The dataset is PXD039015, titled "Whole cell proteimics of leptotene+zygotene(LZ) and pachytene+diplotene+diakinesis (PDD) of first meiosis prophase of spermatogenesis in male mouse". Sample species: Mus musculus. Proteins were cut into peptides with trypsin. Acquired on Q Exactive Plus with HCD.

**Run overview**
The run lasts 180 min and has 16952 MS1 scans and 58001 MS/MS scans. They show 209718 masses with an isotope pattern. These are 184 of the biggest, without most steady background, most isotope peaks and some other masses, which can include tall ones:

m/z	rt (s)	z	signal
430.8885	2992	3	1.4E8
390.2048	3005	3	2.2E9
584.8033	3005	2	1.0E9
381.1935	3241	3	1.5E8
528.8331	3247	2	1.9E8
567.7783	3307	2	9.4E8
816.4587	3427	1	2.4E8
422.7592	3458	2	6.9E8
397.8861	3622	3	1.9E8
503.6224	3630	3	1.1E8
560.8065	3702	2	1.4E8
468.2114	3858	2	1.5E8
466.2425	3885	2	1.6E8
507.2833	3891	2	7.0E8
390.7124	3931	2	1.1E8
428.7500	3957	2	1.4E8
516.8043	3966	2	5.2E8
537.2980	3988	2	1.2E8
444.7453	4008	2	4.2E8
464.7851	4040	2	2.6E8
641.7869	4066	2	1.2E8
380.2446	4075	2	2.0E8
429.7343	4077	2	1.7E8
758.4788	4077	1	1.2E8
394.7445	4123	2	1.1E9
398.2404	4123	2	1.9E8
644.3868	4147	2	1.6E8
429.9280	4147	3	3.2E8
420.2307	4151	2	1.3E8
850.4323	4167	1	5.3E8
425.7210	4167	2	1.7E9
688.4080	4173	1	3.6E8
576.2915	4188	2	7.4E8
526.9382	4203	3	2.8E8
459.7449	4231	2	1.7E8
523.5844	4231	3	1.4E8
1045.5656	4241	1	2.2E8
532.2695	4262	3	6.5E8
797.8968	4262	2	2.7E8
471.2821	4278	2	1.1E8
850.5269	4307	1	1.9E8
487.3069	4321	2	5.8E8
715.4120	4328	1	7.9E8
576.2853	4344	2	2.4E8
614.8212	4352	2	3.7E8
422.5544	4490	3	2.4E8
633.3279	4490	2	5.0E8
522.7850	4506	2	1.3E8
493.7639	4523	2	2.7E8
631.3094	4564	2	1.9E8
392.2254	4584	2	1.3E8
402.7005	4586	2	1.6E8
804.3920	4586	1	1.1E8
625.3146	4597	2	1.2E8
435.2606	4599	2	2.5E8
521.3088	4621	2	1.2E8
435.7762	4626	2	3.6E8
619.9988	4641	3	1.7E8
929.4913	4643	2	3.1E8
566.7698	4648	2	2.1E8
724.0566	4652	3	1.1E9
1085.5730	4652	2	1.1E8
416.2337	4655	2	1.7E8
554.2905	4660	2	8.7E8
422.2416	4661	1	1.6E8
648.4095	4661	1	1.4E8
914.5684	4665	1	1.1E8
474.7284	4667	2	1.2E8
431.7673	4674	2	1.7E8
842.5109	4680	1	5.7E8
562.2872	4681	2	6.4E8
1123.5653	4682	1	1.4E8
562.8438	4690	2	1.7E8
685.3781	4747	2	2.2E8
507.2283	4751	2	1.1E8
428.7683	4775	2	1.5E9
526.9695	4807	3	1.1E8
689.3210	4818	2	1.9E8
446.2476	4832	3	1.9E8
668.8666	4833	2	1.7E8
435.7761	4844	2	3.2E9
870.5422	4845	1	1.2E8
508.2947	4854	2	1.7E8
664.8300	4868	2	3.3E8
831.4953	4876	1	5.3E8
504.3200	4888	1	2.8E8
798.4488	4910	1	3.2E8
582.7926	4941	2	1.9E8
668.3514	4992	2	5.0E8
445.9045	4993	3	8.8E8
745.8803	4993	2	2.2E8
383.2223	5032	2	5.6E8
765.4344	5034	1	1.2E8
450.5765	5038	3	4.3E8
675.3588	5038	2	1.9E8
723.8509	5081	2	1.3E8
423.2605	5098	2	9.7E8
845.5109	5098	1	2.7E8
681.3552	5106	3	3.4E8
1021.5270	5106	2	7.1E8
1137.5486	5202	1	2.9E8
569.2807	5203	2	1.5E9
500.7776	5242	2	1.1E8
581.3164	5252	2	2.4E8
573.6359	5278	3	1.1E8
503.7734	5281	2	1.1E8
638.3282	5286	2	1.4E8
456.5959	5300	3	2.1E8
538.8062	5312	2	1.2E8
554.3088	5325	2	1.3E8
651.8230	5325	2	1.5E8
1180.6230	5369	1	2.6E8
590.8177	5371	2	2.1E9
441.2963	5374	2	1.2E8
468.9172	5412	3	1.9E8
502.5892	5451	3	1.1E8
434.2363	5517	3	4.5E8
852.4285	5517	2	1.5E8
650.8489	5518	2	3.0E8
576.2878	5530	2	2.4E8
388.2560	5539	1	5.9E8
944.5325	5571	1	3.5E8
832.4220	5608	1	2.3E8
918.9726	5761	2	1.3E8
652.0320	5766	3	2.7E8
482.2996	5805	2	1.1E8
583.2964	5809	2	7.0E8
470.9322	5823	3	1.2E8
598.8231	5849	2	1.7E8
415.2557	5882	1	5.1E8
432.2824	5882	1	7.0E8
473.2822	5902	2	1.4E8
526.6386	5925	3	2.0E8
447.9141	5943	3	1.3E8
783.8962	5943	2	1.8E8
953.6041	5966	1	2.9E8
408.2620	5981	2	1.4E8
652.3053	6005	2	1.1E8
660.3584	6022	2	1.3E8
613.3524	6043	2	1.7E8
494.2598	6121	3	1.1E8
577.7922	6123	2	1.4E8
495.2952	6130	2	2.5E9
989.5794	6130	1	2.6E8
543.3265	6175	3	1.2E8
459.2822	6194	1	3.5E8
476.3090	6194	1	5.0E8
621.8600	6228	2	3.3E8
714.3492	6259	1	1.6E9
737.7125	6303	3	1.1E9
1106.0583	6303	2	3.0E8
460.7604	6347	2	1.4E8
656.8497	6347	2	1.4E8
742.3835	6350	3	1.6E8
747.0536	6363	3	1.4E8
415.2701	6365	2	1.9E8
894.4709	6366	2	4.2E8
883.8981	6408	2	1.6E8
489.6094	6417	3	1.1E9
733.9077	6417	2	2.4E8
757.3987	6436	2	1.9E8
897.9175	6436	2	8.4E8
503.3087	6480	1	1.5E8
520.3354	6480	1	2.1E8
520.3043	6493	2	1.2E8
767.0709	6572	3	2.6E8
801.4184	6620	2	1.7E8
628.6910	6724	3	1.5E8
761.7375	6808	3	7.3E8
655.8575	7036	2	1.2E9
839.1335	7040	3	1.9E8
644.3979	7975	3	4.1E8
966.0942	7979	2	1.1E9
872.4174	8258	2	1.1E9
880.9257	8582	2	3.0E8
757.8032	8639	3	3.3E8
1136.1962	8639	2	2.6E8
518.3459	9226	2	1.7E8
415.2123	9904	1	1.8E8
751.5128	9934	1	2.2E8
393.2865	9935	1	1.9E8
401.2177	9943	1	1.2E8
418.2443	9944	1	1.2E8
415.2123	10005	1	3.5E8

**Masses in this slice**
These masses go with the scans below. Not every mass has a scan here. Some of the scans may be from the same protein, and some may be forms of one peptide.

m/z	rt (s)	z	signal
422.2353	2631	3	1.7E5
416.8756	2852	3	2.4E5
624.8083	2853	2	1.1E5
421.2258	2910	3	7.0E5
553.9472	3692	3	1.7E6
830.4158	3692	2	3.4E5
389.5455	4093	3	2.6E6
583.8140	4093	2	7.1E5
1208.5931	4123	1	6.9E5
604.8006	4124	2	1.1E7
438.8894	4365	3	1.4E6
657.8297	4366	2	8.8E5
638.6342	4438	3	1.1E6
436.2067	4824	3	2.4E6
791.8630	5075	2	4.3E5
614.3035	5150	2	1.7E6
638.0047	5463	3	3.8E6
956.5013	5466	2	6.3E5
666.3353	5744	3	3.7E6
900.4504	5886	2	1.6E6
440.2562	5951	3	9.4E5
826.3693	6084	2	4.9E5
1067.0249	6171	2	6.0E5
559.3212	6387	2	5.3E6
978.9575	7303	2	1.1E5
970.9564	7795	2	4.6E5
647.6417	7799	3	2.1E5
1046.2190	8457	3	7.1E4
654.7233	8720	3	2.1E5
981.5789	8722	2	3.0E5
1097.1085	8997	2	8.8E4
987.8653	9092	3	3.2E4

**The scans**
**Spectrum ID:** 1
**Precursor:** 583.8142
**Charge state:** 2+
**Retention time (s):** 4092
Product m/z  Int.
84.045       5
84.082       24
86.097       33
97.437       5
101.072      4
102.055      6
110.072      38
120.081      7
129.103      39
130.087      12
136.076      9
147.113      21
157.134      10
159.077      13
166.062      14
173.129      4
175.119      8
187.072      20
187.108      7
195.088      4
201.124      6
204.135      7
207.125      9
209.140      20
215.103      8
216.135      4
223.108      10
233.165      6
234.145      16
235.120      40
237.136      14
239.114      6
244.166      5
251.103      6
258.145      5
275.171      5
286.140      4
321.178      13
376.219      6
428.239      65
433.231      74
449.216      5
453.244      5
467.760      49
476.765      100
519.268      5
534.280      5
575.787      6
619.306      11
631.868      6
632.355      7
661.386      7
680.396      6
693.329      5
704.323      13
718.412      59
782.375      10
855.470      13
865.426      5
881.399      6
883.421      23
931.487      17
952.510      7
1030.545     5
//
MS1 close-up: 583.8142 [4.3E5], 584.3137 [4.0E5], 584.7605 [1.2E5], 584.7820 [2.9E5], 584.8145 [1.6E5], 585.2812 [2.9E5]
Match: VDPHGGGLLSSK
Estimated probability: 99%
Other contenders: none
Protein: Nipped-B-like protein (Nipbl, Q6KCD5)
Fragment annotation: 476.77 -> y10++, 428.24 -> y9++, 718.41 -> y8, 467.76 -> y10-H2O++, 235.12 -> internal-PH, 129.10 -> y1-H2O, 110.07 -> imm(H), 86.10 -> imm(L/I), 84.08 -> imm(K-NH3), 147.11 -> y1, 234.15 -> y2, 855.47 -> y9, 321.18 -> y3, 130.09 -> y1-NH3, 207.13 -> internal-PH-CO, 215.10 -> b2, 661.39 -> y7, 187.11 -> a2, 201.12 -> internal-LS, 519.27 -> internal-PHGGGL, 534.28 -> y11++, 449.22 -> b4, 216.14 -> y2-H2O, 173.13 -> internal-LS-CO, 195.09 -> internal-HG

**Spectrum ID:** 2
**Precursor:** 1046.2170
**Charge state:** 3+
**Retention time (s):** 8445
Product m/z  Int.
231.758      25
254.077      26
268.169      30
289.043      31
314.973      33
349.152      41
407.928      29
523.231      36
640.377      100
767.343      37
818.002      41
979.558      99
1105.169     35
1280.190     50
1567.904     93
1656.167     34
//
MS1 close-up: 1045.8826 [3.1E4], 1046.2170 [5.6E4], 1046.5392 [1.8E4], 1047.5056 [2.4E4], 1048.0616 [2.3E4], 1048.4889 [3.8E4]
Match: NSFNNPAYYVLEGVPHQLLPLEPPSLAR as its M+1 isotope
Estimated probability: 55%
Other contenders: none
Protein: Phosphatidylinositol 3,4,5-trisphosphate 5-phosphatase 2 (Inppl1, Q6P549), if the peptide is right
Fragment annotation: 640.38 -> y6, 979.56 -> y9, 1567.90 -> y14, 1280.19 -> y23++, 349.15 -> b3

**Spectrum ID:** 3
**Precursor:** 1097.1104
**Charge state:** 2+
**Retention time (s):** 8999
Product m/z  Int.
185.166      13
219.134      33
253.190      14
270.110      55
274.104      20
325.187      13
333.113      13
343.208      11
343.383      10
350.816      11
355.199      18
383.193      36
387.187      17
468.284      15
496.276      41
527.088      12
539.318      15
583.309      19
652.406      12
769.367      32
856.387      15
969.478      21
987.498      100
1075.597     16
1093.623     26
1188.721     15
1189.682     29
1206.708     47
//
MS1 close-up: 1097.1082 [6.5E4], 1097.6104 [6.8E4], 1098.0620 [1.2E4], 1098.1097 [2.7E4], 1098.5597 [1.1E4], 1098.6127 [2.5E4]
Match: VIGSPTPLNTLLPGDLLSGESI
Estimated probability: 60%
Other contenders: none
Protein: Trinucleotide repeat-containing gene 6C protein (Tnrc6c, Q3UHC0), if the peptide is right
Fragment annotation: 987.50 -> y10, 270.11 -> internal-PGD, 1206.71 -> b12, 496.28 -> internal-PGDLL, 383.19 -> internal-SPTP, 219.13 -> y2, 1189.68 -> b12-NH3, 1093.62 -> b11, 969.48 -> y10-H2O, 274.10 -> internal-SGE, 583.31 -> internal-PGDLLS, 355.20 -> internal-IGSP, 387.19 -> y4-H2O, 1075.60 -> b11-H2O, 539.32 -> internal-PLNTL, 1188.72 -> b12-H2O, 325.19 -> internal-PLN, 185.17 -> a2, 652.41 -> internal-PLNTLL

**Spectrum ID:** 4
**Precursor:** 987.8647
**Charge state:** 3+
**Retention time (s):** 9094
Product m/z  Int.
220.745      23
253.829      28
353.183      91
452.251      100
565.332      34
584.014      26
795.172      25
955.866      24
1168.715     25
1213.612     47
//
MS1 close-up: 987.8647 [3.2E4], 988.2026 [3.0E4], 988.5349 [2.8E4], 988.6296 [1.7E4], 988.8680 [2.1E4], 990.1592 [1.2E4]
Match: (pyro)-QLQVLAGIYPIAQIQEPYTSVGYLASR
Estimated probability: 60%
Other contenders: none
Protein: Guanine nucleotide-binding protein-like 1 (Gnl1, P36916), if the peptide is right
Fragment annotation: 452.25 -> b4, 353.18 -> b3, 1213.61 -> y11, 565.33 -> b5

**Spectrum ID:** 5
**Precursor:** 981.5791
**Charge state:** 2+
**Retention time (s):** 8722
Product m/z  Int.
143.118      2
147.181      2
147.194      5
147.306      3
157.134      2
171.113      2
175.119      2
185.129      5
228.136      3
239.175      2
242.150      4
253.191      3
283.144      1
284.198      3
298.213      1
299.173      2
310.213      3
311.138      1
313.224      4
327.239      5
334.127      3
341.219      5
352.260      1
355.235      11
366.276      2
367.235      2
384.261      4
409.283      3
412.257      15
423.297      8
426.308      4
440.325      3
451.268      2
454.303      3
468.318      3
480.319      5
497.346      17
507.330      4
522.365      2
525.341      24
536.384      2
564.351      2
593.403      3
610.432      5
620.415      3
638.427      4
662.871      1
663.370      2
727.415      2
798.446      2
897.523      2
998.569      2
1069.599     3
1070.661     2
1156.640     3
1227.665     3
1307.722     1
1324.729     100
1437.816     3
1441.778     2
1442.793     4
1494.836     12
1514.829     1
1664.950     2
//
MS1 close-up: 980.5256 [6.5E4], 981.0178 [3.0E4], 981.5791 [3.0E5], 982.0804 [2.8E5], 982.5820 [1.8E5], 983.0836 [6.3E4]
Match: IALGLGIPASATVAYILYR
Estimated probability: 99%
Other contenders: none
Protein: Tudor and KH domain-containing protein (Tdrkh, Q80VL1)
Fragment annotation: 1324.73 -> y12, 525.34 -> b6, 497.35 -> a6, 1494.84 -> y14, 355.24 -> b4, 341.22 -> internal-LGLG, 327.24 -> a4, 610.43 -> a7, 185.13 -> b2, 507.33 -> b6-H2O, 242.15 -> internal-ALG, 638.43 -> b7, 284.20 -> internal-LGL, 440.33 -> a5, 1437.82 -> y13, 620.42 -> b7-H2O, 1156.64 -> y10, 468.32 -> b5, 228.14 -> internal-GLG, 1069.60 -> y9, 1227.67 -> y11, 175.12 -> y1, 798.45 -> y6, 1664.95 -> y16, 998.57 -> y8, 451.27 -> y3, 157.13 -> a2, 143.12 -> internal-LG-CO, 171.11 -> internal-LG, 727.42 -> y5, 663.37 -> y12++ isotope, 564.35 -> y4, 897.52 -> y7, 298.21 -> b3, 662.87 -> y12++

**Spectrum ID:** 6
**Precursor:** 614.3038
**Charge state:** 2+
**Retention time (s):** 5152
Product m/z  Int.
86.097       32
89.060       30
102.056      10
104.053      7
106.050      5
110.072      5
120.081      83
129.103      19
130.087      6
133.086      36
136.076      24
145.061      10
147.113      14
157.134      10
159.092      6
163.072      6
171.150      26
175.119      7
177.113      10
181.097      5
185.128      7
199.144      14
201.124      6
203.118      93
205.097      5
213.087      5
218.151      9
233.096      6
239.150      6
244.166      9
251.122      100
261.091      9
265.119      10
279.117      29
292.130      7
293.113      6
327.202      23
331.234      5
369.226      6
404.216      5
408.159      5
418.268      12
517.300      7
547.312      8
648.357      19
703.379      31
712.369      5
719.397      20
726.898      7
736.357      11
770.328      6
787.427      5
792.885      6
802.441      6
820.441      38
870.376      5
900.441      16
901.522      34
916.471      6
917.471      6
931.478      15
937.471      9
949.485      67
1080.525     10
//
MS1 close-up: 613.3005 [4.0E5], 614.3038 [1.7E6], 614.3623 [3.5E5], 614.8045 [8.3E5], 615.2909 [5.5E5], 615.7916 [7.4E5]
Match: FMQ(deam)LARDM(ox)AK
Estimated probability: 90%
Other contenders: none
Protein: General transcription factor IIIC, polypeptide 3 (Gtf3c3, Q3TMP1)
Fragment annotation: 251.12 -> a2, 120.08 -> imm(F), 949.49 -> y8, 820.44 -> y7, 86.10 -> imm(L/I), 279.12 -> b2, 129.10 -> y1-H2O, 931.48 -> y8-H2O, 147.11 -> y1, 1080.53 -> y9, 218.15 -> y2, 104.05 -> imm(M), 130.09 -> y1-NH3, 201.12 -> y2-NH3, 408.16 -> b3

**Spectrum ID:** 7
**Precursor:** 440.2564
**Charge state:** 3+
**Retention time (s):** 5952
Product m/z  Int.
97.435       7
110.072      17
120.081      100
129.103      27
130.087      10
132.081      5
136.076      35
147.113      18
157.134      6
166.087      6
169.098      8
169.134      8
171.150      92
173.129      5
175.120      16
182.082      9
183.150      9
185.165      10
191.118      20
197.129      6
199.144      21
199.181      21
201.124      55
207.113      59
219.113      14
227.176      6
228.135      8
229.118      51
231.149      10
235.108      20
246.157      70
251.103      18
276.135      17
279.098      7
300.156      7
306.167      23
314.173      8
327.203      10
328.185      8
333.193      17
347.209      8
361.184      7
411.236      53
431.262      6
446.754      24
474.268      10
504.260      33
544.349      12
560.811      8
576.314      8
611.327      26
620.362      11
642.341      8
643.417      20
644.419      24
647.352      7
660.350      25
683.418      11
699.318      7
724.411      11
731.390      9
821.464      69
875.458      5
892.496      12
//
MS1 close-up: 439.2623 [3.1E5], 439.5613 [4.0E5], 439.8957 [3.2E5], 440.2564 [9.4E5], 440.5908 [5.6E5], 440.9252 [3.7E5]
Match: VVDLAPLHLDAR
Estimated probability: 99%
Other contenders: none
Protein: General transcription factor IIIC, polypeptide 3 (Gtf3c3, Q3TMP1)
Fragment annotation: 171.15 -> a2, 246.16 -> y2, 821.46 -> y7, 411.24 -> y7++, 611.33 -> y5, 446.75 -> y8++, 306.17 -> y5++, 199.14 -> b2, 110.07 -> imm(H), 175.12 -> y1, 892.50 -> y8, 724.41 -> y6, 474.27 -> y4, 328.19 -> internal-VDL, 576.31 -> internal-PLHLD, 314.17 -> b3, 560.81 -> y10++, 647.35 -> internal-PLHLDA, 361.18 -> y3, 300.16 -> internal-DLA

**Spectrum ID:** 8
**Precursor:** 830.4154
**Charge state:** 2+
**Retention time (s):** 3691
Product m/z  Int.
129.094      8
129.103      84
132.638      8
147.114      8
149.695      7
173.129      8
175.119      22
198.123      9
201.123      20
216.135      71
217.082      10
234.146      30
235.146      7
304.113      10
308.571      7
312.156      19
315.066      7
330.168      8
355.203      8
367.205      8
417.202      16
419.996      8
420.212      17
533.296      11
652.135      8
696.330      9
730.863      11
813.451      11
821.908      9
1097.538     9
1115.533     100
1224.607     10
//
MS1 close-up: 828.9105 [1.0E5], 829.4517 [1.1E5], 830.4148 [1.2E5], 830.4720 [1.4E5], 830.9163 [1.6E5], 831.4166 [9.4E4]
Match: LSESKPNENQLGESK
Estimated probability: 99%
Other contenders: none
Protein: Nipped-B-like protein (Nipbl, Q6KCD5)
Fragment annotation: 1115.53 -> y10, 129.10 -> y1-H2O, 216.14 -> y2-H2O, 234.15 -> y2, 201.12 -> b2, 312.16 -> b3-H2O, 420.21 -> y4, 417.20 -> b4, 533.30 -> y5, 304.11 -> internal-SES, 217.08 -> internal-SE, 1097.54 -> y10-H2O, 821.91 -> prec-NH3++, 330.17 -> b3, 147.11 -> y1, 173.13 -> a2

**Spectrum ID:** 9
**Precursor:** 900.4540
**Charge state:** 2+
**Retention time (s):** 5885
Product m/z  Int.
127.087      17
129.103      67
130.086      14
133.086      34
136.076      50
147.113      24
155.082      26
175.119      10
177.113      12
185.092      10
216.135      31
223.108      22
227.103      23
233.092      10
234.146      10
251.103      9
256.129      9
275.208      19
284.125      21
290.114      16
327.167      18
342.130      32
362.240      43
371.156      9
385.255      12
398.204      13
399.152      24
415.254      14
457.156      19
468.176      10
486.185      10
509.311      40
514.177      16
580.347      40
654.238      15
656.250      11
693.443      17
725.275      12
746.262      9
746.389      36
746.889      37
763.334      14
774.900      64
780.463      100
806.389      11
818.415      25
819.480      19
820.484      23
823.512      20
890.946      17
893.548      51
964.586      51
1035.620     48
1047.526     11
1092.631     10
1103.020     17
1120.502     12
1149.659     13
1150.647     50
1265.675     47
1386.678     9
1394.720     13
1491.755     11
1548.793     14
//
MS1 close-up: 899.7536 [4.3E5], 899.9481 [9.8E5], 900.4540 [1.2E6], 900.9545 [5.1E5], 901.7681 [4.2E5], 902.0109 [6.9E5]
Match: YSGPEDDAAISLAFSKK as its M+1 isotope
Estimated probability: 90%
Other contenders: none
Fragment annotation: 780.46 -> y7, 129.10 -> y1-H2O, 774.90 -> y15++, 964.59 -> y9, 893.55 -> y8, 136.08 -> imm(Y), 1150.65 -> y11, 1035.62 -> y10, 1265.68 -> y12, 362.24 -> y3, 580.35 -> y5, 509.31 -> y4, 746.89 -> y14++ isotope, 746.39 -> y14++, 342.13 -> internal-PED, 216.14 -> internal-SK, 155.08 -> internal-GP, 818.42 -> y16++, 147.11 -> y1, 399.15 -> internal-GPED, 227.10 -> internal-PE, 223.11 -> a2, 284.13 -> internal-GPE, 275.21 -> y2, 457.16 -> internal-PEDD, 127.09 -> internal-GP-CO, 890.95 -> prec-H2O++, 290.11 -> b3-H2O, 1548.79 -> y15, 130.09 -> y1-NH3, 1394.72 -> y13, 233.09 -> b2-H2O, 251.10 -> b2, 746.26 -> b7-H2O, 371.16 -> internal-SGPE

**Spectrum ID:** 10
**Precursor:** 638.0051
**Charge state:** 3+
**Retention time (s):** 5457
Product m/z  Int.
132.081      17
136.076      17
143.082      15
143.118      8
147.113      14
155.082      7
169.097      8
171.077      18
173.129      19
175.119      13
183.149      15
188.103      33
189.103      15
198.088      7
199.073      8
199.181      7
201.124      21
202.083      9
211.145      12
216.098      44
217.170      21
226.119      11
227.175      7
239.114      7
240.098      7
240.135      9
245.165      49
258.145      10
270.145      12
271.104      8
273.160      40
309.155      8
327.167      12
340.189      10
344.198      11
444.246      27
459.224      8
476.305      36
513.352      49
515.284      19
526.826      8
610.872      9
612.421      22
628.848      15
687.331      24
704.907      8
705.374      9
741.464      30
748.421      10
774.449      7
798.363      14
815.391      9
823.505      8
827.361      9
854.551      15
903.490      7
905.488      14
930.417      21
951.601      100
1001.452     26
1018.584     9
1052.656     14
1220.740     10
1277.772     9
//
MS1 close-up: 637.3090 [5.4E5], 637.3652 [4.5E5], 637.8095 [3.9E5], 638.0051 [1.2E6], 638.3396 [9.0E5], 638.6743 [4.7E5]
Match: NTNSSMGPATPLEVPLRK
Estimated probability: 99%
Other contenders: none
Protein: Tudor and KH domain-containing protein (Tdrkh, Q80VL1)
Fragment annotation: 951.60 -> y8, 513.35 -> y4, 216.10 -> b2, 476.31 -> y8++, 188.10 -> a2, 741.46 -> y6, 612.42 -> y5, 854.55 -> y7, 147.11 -> y1, 1052.66 -> y9, 327.17 -> internal-GPAT, 270.15 -> internal-PAT, 226.12 -> internal-GPA, 1220.74 -> y11, 340.19 -> internal-PLE, 748.42 -> y14++, 610.87 -> y11++, 1277.77 -> y12, 199.07 -> b2-NH3, 704.91 -> y13++, 526.83 -> y9++, 198.09 -> b2-H2O

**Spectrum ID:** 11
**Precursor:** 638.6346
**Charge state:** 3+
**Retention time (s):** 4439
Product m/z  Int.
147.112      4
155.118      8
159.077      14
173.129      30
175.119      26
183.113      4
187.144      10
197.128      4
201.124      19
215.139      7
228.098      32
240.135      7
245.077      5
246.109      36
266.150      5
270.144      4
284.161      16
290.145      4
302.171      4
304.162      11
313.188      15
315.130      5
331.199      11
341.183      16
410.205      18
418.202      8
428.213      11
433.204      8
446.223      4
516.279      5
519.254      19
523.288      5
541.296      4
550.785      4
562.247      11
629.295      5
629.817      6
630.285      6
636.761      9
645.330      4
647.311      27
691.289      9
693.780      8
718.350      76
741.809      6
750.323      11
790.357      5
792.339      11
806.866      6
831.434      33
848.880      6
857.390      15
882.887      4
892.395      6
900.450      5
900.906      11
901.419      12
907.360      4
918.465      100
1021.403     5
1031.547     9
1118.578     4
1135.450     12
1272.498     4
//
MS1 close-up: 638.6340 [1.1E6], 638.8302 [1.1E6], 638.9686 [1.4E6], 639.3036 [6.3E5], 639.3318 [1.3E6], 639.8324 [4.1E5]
Match: LSTLLNHNNDTEEEER
Estimated probability: 99%
Other contenders: none
Protein: Nipped-B-like protein (Nipbl, Q6KCD5)
Fragment annotation: 173.13 -> a2, 175.12 -> y1, 201.12 -> b2, 284.16 -> b3-H2O, 857.39 -> y14++, 1135.45 -> y9, 304.16 -> y2, 750.32 -> y12++, 900.91 -> y15++, 562.25 -> y4, 792.34 -> y6, 636.76 -> y10++, 691.29 -> y5, 433.20 -> y3, 693.78 -> y11++, 741.81 -> y12-NH3++, 892.40 -> y15-NH3++, 848.88 -> y14-NH3++, 806.87 -> y13++, 1021.40 -> y8, 183.11 -> b2-H2O, 302.17 -> b3, 907.36 -> y7

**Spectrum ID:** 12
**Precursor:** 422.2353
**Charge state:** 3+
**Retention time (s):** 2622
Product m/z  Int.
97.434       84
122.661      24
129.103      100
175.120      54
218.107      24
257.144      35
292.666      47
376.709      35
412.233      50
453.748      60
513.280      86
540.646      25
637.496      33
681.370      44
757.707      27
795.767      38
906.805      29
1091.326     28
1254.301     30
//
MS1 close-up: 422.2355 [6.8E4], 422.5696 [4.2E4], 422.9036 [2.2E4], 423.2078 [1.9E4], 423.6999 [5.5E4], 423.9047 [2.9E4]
Match: RRPSSPAPGPSR
Estimated probability: 90%
Other contenders: none
Protein: Histone H3-like centromeric protein A (Cenpa, O35216)
Fragment annotation: 513.28 -> y5, 453.75 -> b9++, 175.12 -> y1, 292.67 -> b5++, 681.37 -> b6, 257.14 -> y5++, 376.71 -> b7++

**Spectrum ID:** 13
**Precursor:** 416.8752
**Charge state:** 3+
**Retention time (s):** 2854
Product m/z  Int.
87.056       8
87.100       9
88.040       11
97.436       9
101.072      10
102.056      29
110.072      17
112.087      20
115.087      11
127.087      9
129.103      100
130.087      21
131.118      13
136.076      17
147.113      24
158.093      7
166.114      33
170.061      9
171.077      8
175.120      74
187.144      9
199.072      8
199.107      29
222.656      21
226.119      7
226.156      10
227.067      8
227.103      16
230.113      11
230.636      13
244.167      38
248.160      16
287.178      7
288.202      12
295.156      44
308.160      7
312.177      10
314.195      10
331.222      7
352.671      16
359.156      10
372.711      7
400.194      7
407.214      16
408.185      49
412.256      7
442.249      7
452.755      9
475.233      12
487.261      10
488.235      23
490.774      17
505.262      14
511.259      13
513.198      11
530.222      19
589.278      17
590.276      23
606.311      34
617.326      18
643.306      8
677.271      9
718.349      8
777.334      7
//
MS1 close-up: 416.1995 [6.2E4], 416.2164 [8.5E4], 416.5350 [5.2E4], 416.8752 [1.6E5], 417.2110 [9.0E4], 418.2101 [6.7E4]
Match: DKDGNITQETK
Estimated probability: 99%
Other contenders: none
Protein: Nipped-B-like protein (Nipbl, Q6KCD5)
Fragment annotation: 129.10 -> y1-H2O, 606.31 -> y5, 102.06 -> imm(E), 147.11 -> y1, 488.24 -> y4-NH3, 130.09 -> y1-NH3, 530.22 -> b5, 589.28 -> y5-NH3, 227.10 -> b2-NH3, 248.16 -> y2, 505.26 -> y4, 513.20 -> b5-NH3, 88.04 -> a1, 359.16 -> b3, 101.07 -> imm(Q), 171.08 -> b3-H2O++, 643.31 -> b6, 87.06 -> imm(N), 226.12 -> b2-H2O

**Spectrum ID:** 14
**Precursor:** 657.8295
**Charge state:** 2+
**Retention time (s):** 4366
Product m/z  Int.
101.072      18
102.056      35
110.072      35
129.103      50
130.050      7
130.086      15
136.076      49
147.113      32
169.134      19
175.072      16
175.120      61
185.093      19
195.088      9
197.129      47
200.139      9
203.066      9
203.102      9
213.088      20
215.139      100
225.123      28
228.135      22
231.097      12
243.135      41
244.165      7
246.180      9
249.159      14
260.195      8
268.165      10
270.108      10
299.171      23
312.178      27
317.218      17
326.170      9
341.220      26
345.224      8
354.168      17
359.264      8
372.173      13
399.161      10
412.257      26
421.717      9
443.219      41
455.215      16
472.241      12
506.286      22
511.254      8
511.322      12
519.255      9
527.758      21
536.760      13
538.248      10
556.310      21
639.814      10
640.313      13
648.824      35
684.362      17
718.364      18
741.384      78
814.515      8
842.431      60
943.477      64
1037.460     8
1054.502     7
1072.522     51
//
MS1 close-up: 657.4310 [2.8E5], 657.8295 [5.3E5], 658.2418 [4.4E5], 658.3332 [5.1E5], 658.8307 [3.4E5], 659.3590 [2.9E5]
Match: ELETTGQIMHR
Estimated probability: 99%
Other contenders: none
Protein: Nipped-B-like protein (Nipbl, Q6KCD5)
Fragment annotation: 215.14 -> a2, 741.38 -> y6, 943.48 -> y8, 175.12 -> y1, 842.43 -> y7, 1072.52 -> y9, 243.14 -> b2, 443.22 -> y3, 102.06 -> a1, 648.82 -> prec-H2O++, 110.07 -> imm(H), 225.12 -> b2-H2O, 312.18 -> y2, 299.17 -> internal-GQI, 556.31 -> y4, 527.76 -> y9-H2O++, 213.09 -> internal-ET-H2O, 185.09 -> internal-TT-H2O, 101.07 -> imm(Q), 684.36 -> y5, 354.17 -> b3-H2O, 455.22 -> b4-H2O, 536.76 -> y9++, 372.17 -> b3, 231.10 -> internal-ET, 472.24 -> y8++, 421.72 -> y7++, 203.10 -> internal-TT, 1054.50 -> y9-H2O

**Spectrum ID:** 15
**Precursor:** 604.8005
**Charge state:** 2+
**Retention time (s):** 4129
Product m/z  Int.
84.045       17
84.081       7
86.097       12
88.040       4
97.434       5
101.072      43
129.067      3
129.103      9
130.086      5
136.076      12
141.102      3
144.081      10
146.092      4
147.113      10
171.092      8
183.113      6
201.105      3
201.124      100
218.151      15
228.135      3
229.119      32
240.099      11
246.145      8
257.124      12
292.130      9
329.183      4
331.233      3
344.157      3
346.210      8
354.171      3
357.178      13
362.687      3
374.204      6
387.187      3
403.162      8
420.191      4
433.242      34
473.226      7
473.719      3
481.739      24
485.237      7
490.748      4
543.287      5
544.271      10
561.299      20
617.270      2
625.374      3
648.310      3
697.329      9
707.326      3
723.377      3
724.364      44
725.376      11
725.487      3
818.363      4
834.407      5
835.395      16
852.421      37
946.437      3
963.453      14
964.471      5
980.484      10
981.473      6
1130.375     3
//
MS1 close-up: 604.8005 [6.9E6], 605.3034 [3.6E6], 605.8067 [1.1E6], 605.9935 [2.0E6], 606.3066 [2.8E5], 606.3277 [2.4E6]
Match: DLQQYQSQAK
Estimated probability: 99%
Other contenders: none
Protein: Vesicle-trafficking protein SEC22b (Sec22b, O08547)
Fragment annotation: 201.12 -> a2, 724.36 -> y6, 101.07 -> imm(Q), 852.42 -> y7, 433.24 -> y4, 229.12 -> b2, 481.74 -> y8-H2O++, 561.30 -> y5, 84.05 -> imm(Q-NH3), 835.40 -> y7-NH3, 218.15 -> y2, 963.45 -> y8-NH3, 357.18 -> b3, 86.10 -> imm(L/I), 257.12 -> internal-QQ, 136.08 -> imm(Y), 980.48 -> y8, 147.11 -> y1, 544.27 -> y5-NH3, 129.10 -> y1-H2O, 292.13 -> internal-QY, 346.21 -> y3, 84.08 -> imm(K-NH3), 485.24 -> b4, 130.09 -> y1-NH3, 543.29 -> y5-H2O, 834.41 -> y7-H2O, 329.18 -> a3, 88.04 -> a1, 420.19 -> internal-QQY, 490.75 -> y8++, 362.69 -> y6++, 354.17 -> y6-NH3++, 344.16 -> internal-QSQ

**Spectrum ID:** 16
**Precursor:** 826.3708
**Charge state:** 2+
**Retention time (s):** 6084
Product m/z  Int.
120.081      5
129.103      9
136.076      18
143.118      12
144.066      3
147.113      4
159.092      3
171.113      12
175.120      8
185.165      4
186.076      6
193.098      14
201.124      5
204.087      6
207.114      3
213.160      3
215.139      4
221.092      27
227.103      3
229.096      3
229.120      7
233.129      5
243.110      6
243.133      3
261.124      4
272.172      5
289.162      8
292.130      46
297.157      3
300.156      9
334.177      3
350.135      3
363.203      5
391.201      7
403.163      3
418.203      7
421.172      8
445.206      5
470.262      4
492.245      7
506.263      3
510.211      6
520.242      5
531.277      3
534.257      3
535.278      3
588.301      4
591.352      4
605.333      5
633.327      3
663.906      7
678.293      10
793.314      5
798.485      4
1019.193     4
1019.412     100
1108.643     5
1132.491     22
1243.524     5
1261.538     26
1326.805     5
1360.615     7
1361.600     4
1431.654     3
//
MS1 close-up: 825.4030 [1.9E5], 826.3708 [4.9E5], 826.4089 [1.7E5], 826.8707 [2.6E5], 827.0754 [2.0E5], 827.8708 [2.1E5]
Match: GYAVELPEDMEENR
Estimated probability: 99%
Other contenders: none
Protein: Tudor and KH domain-containing protein (Tdrkh, Q80VL1)
Fragment annotation: 1019.41 -> y8, 292.13 -> b3, 221.09 -> b2, 1261.54 -> y10, 1132.49 -> y9, 136.08 -> imm(Y), 193.10 -> a2, 143.12 -> internal-AV-CO, 171.11 -> internal-AV, 678.29 -> y5, 300.16 -> internal-AVE, 289.16 -> y2, 175.12 -> y1, 391.20 -> b4, 229.12 -> internal-VE, 1360.62 -> y11, 492.25 -> a5, 418.20 -> y3, 510.21 -> y8++, 605.33 -> a6, 793.31 -> y6, 520.24 -> b5, 363.20 -> a4, 1243.52 -> y10-H2O, 201.12 -> internal-VE-CO, 215.14 -> internal-EL-CO, 1431.65 -> y12, 243.13 -> internal-EL, 334.18 -> internal-YAV, 227.10 -> internal-PE, 633.33 -> b6

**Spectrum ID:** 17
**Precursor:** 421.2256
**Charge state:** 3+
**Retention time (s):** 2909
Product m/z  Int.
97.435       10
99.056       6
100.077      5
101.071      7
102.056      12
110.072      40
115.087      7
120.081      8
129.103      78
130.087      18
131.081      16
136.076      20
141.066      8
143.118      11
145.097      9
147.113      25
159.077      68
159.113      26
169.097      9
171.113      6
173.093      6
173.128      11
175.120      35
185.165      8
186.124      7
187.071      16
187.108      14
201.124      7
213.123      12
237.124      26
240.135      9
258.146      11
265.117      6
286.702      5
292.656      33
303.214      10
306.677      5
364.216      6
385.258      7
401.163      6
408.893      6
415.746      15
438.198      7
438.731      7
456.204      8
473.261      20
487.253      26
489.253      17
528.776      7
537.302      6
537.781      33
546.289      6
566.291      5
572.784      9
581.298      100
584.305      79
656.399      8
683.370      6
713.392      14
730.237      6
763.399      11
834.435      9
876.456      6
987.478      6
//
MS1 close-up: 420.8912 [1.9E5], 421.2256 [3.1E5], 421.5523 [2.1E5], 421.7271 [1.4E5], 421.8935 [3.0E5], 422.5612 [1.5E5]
Match: VSEDEELRKR as its M+1 isotope
Estimated probability: 99%
Other contenders: none
Protein: Tudor and KH domain-containing protein (Tdrkh, Q80VL1)
Fragment annotation: 581.30 -> y9++, 175.12 -> y1, 537.78 -> y8++, 159.11 -> a2, 473.26 -> y7++, 415.75 -> y6++, 187.11 -> b2, 102.06 -> imm(E), 303.21 -> y2, 169.10 -> b2-H2O, 572.78 -> y9-NH3++, 528.78 -> y8-H2O++, 286.70 -> y4++

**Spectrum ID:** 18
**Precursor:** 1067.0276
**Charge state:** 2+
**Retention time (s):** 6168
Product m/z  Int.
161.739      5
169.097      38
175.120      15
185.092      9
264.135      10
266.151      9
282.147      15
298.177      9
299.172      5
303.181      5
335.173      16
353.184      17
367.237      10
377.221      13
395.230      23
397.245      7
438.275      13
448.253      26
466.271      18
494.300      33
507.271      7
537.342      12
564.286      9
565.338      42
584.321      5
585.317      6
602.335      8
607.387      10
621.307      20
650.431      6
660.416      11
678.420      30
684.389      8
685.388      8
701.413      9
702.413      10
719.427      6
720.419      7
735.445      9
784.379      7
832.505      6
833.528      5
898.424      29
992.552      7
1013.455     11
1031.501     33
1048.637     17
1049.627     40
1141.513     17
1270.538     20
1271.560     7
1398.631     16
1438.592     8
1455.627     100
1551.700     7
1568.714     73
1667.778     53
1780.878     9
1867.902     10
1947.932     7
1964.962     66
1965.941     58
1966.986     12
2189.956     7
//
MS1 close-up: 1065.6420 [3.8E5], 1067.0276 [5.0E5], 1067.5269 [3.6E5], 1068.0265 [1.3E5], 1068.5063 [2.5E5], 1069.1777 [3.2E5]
Match: APPSIVLGQEQDNYGGGFQR
Estimated probability: 99%
Other contenders: none
Protein: Serum amyloid P-component (Apcs, P12246)
Fragment annotation: 1455.63 -> y13, 1568.71 -> y14, 1964.96 -> y18, 1667.78 -> y15, 565.34 -> b6, 169.10 -> b2, 1031.50 -> y19++, 494.30 -> internal-PPSIV, 678.42 -> b7, 898.42 -> y8, 448.25 -> b5-H2O, 395.23 -> internal-PPSI, 1270.54 -> y11, 621.31 -> y6, 466.27 -> b5, 1141.51 -> y10, 353.18 -> b4, 1398.63 -> y12, 335.17 -> b4-H2O, 282.15 -> internal-PPS, 175.12 -> y1, 438.28 -> a5, 537.34 -> a6, 1013.46 -> y9, 660.42 -> b7-H2O, 264.14 -> internal-PPS-H2O, 607.39 -> internal-PPSIVL, 1867.90 -> y17, 1780.88 -> y16, 298.18 -> internal-PSI, 564.29 -> y5, 735.45 -> b8, 266.15 -> b3, 185.09 -> internal-PS, 1438.59 -> y13-NH3, 1551.70 -> y14-NH3, 397.25 -> internal-PSIV, 784.38 -> y7, 1947.93 -> y18-NH3, 992.55 -> b10, 507.27 -> y4, 650.43 -> a7, 299.17 -> internal-LGQ, 303.18 -> y2

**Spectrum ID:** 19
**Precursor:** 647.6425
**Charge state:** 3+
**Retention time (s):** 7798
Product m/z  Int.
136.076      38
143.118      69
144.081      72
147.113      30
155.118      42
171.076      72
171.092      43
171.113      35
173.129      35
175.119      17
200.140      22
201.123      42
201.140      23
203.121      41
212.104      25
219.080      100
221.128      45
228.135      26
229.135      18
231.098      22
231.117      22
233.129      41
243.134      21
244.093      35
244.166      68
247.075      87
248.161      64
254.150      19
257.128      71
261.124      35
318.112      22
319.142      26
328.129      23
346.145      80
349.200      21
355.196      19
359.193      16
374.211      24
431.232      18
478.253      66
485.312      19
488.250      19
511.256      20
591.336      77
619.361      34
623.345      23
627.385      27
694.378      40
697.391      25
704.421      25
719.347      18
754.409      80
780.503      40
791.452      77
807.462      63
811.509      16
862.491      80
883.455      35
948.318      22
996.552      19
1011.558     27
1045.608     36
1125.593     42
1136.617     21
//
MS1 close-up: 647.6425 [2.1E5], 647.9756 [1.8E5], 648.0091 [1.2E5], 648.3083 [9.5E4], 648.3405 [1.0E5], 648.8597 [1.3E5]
Match: DMATETDDSLASILTETK
Estimated probability: 99%
Other contenders: none
Protein: Tudor and KH domain-containing protein (Tdrkh, Q80VL1)
Fragment annotation: 219.08 -> a2, 247.08 -> b2, 862.49 -> y8, 591.34 -> y5, 791.45 -> y7, 478.25 -> y4, 248.16 -> y2, 147.11 -> y1, 704.42 -> y6, 231.12 -> y4-NH3++, 318.11 -> b3, 359.19 -> y3-H2O

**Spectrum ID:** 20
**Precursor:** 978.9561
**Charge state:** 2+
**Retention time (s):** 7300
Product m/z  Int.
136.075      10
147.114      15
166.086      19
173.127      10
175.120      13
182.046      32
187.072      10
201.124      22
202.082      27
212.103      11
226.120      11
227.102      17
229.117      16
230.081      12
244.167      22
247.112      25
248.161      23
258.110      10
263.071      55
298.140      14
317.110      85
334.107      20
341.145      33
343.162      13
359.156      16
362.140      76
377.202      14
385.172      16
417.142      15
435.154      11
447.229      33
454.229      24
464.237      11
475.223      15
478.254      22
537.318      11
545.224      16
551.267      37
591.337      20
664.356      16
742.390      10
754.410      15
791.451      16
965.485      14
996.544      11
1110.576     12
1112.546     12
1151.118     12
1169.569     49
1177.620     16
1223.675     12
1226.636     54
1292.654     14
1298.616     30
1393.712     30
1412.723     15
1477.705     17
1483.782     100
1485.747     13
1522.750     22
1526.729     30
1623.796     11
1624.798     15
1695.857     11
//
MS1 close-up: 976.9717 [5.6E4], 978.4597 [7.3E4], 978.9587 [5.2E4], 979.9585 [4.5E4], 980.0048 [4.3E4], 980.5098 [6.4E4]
Compared with scan 19, the neutral mass is about 15.99 Da heavier. The peaks in common include that scan's y1, y2, y4, y5 and y7. Shifted by that mass: that scan's b2 to 263.07, b3 to 334.11.
Match: DM(ox)ATETDDSLASILTETK
Estimated probability: 99%
Other contenders: none
Protein: Tudor and KH domain-containing protein (Tdrkh, Q80VL1)
Fragment annotation: 263.07 -> b2, 1393.71 -> y13, 248.16 -> y2, 478.25 -> y4, 1522.75 -> y14, 334.11 -> b3, 591.34 -> y5, 1177.62 -> y11, 791.45 -> y7, 417.14 -> b4-H2O, 147.11 -> y1, 1624.80 -> y15 isotope, 1292.65 -> y12, 377.20 -> y3, 1623.80 -> y15, 435.15 -> b4
Apparently also in the isolation window: DAATIMQPYFTSNGLVTK (2+), giving 187.07 -> b2, 258.11 -> b3, 359.16 -> b4, 1226.64 -> y11, 1485.75 -> y13

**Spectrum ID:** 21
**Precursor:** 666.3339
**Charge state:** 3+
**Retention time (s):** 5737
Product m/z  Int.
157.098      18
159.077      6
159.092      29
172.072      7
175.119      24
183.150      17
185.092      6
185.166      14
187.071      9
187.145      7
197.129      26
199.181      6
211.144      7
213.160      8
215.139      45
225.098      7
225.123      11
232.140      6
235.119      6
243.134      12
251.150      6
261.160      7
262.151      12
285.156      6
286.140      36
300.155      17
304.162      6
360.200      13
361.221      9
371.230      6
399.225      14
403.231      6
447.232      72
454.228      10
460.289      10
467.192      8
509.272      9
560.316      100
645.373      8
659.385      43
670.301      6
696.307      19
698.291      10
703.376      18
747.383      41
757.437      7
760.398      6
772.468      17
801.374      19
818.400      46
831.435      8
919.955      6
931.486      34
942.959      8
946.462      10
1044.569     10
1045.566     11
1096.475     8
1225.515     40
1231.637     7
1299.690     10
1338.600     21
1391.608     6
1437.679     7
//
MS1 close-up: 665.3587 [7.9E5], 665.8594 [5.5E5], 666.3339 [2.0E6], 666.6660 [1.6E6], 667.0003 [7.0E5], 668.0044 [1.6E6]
Match: GTWESHPETAELVLSQGR
Estimated probability: 99%
Other contenders: none
Protein: Guanine nucleotide-binding protein-like 1 (Gnl1, P36916)
Fragment annotation: 560.32 -> y5, 447.23 -> y4, 818.40 -> y15-NH3++, 215.14 -> internal-EL-CO, 659.39 -> y6, 1225.52 -> b11, 159.09 -> imm(W), 175.12 -> y1, 1338.60 -> b12, 772.47 -> y7, 185.17 -> internal-LV-CO, 360.20 -> y3, 243.13 -> internal-EL, 225.12 -> internal-EL-H2O, 698.29 -> b6, 1299.69 -> y12, 1096.48 -> b10, 213.16 -> internal-LV, 225.10 -> internal-SH, 1437.68 -> b13, 159.08 -> b2, 232.14 -> y2, 235.12 -> internal-HP, 919.96 -> y16++

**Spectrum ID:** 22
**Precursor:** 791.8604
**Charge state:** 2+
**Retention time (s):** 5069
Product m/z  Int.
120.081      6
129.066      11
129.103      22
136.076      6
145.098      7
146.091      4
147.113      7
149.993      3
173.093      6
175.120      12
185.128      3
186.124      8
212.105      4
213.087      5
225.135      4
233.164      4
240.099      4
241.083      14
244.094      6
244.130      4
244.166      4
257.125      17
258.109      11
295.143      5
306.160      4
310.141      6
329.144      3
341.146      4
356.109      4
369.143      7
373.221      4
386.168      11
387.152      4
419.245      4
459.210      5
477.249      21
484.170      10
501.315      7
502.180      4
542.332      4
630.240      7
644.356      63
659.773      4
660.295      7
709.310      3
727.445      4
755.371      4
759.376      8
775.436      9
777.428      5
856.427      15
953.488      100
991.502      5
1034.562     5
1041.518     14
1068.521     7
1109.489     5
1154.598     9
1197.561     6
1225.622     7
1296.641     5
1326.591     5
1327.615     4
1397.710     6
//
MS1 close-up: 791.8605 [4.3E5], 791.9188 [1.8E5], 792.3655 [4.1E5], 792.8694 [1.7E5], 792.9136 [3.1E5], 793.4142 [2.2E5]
Match: GAQEEDPPDPQLMR
Estimated probability: 90%
Other contenders: none
Protein: Pre-B-cell leukemia transcription factor 3 (Pbx3, O35317)
Fragment annotation: 953.49 -> y8, 644.36 -> y5, 477.25 -> y8++, 257.13 -> b3, 175.12 -> y1, 386.17 -> b4, 129.07 -> b2, 258.11 -> internal-QE, 1068.52 -> y9, 369.14 -> b4-NH3, 630.24 -> b6, 310.14 -> internal-DPP, 1197.56 -> y10, 213.09 -> internal-DP, 306.16 -> y2, 341.15 -> internal-DPQ, 387.15 -> internal-QEE, 502.18 -> internal-QEED, 419.25 -> y3, 240.10 -> b3-NH3, 329.14 -> internal-AQE

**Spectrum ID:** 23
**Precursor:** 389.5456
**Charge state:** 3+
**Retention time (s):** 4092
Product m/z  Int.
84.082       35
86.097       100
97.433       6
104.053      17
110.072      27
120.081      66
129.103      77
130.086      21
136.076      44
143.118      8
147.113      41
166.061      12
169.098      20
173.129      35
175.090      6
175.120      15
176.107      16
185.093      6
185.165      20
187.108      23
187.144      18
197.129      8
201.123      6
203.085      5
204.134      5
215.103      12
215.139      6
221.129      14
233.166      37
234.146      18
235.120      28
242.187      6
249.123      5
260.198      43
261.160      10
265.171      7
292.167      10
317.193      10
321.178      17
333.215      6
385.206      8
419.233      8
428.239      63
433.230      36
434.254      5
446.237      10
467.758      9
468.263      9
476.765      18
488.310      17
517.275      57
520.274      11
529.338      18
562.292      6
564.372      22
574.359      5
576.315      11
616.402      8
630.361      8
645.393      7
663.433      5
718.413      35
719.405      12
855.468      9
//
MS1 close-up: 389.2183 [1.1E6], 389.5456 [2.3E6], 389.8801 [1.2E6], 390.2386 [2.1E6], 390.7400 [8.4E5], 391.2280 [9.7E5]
Same neutral mass as scan 1, at another charge and at about the same time. Recurring here: that scan's b2, y1, y2, y3, y8, y9, y9++ and y10++.
Match: VDPHGGGLLSSK
Estimated probability: 99%
Other contenders: none
Protein: Nipped-B-like protein (Nipbl, Q6KCD5)
Fragment annotation: 86.10 -> imm(L/I), 129.10 -> y1-H2O, 428.24 -> y9++, 147.11 -> y1, 84.08 -> imm(K-NH3), 718.41 -> y8, 110.07 -> imm(H), 187.11 -> a2, 130.09 -> y1-NH3, 529.34 -> y5-H2O, 234.15 -> y2, 476.77 -> y10++, 321.18 -> y3, 215.10 -> b2, 855.47 -> y9, 468.26 -> y10-H2O++ isotope, 467.76 -> y10-H2O++, 419.23 -> y9-H2O++, 265.17 -> y5-H2O++

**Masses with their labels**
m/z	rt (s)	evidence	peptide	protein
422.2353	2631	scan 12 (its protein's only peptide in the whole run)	RRPSSPAPGPSR	Cenpa (rests on one peptide)
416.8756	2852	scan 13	DKDGNITQETK	Nipbl
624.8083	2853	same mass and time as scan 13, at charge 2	DKDGNITQETK	Nipbl
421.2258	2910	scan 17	VSEDEELRKR as its M+1 isotope	Tdrkh
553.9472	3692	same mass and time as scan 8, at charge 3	LSESKPNENQLGESK	Nipbl
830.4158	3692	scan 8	LSESKPNENQLGESK	Nipbl
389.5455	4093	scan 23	VDPHGGGLLSSK	Nipbl
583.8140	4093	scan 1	VDPHGGGLLSSK	Nipbl
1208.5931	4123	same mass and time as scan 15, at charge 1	DLQQYQSQAK	Sec22b
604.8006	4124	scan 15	DLQQYQSQAK	Sec22b
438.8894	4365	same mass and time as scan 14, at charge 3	ELETTGQIMHR	Nipbl
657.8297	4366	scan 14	ELETTGQIMHR	Nipbl
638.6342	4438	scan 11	LSTLLNHNNDTEEEER	Nipbl
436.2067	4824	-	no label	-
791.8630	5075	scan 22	GAQEEDPPDPQLMR	Pbx3
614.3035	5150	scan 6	FMQ(deam)LARDM(ox)AK	Gtf3c3
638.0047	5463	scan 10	NTNSSMGPATPLEVPLRK	Tdrkh
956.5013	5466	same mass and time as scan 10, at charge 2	NTNSSMGPATPLEVPLRK	Tdrkh
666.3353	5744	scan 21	GTWESHPETAELVLSQGR	Gnl1
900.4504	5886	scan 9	YSGPEDDAAISLAFSKK as its M+1 isotope	-
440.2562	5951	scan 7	VVDLAPLHLDAR	Gtf3c3
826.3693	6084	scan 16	GYAVELPEDMEENR	Tdrkh
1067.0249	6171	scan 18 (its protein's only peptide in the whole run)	APPSIVLGQEQDNYGGGFQR	Apcs (rests on one peptide)
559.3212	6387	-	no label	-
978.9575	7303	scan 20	DM(ox)ATETDDSLASILTETK	Tdrkh
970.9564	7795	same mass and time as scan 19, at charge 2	DMATETDDSLASILTETK	Tdrkh
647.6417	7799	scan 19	DMATETDDSLASILTETK	Tdrkh
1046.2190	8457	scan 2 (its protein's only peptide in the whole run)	NSFNNPAYYVLEGVPHQLLPLEPPSLAR as its M+1 isotope (uncertain)	Inppl1, if the peptide is right (rests on one peptide)
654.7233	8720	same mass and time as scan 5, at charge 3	IALGLGIPASATVAYILYR	Tdrkh
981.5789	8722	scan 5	IALGLGIPASATVAYILYR	Tdrkh
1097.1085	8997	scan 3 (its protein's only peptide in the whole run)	VIGSPTPLNTLLPGDLLSGESI (uncertain)	Tnrc6c, if the peptide is right (rests on one peptide)
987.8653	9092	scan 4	(pyro)-QLQVLAGIYPIAQIQEPYTSVGYLASR (uncertain)	Gnl1, if the peptide is right

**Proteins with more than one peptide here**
- Scans 1, 8, 11, 13, 14 and 23: 5 peptides of Nipped-B-like protein (Nipbl, Q6KCD5). These scans cover residues 620-634, 958-968, 1273-1288, 1352-1363 and 1703-1713 of its 2798 residues.
- Scans 5, 10, 16, 17, 19 and 20: 5 peptides of Tudor and KH domain-containing protein (Tdrkh, Q80VL1). These scans cover residues 17-35, 194-203, 239-256, 490-503 and 511-528 of its 560 residues.
- Scans 6 and 7: 2 peptides of General transcription factor IIIC, polypeptide 3 (Gtf3c3, Q3TMP1). These scans cover residues 285-294 and 478-489 of its 882 residues.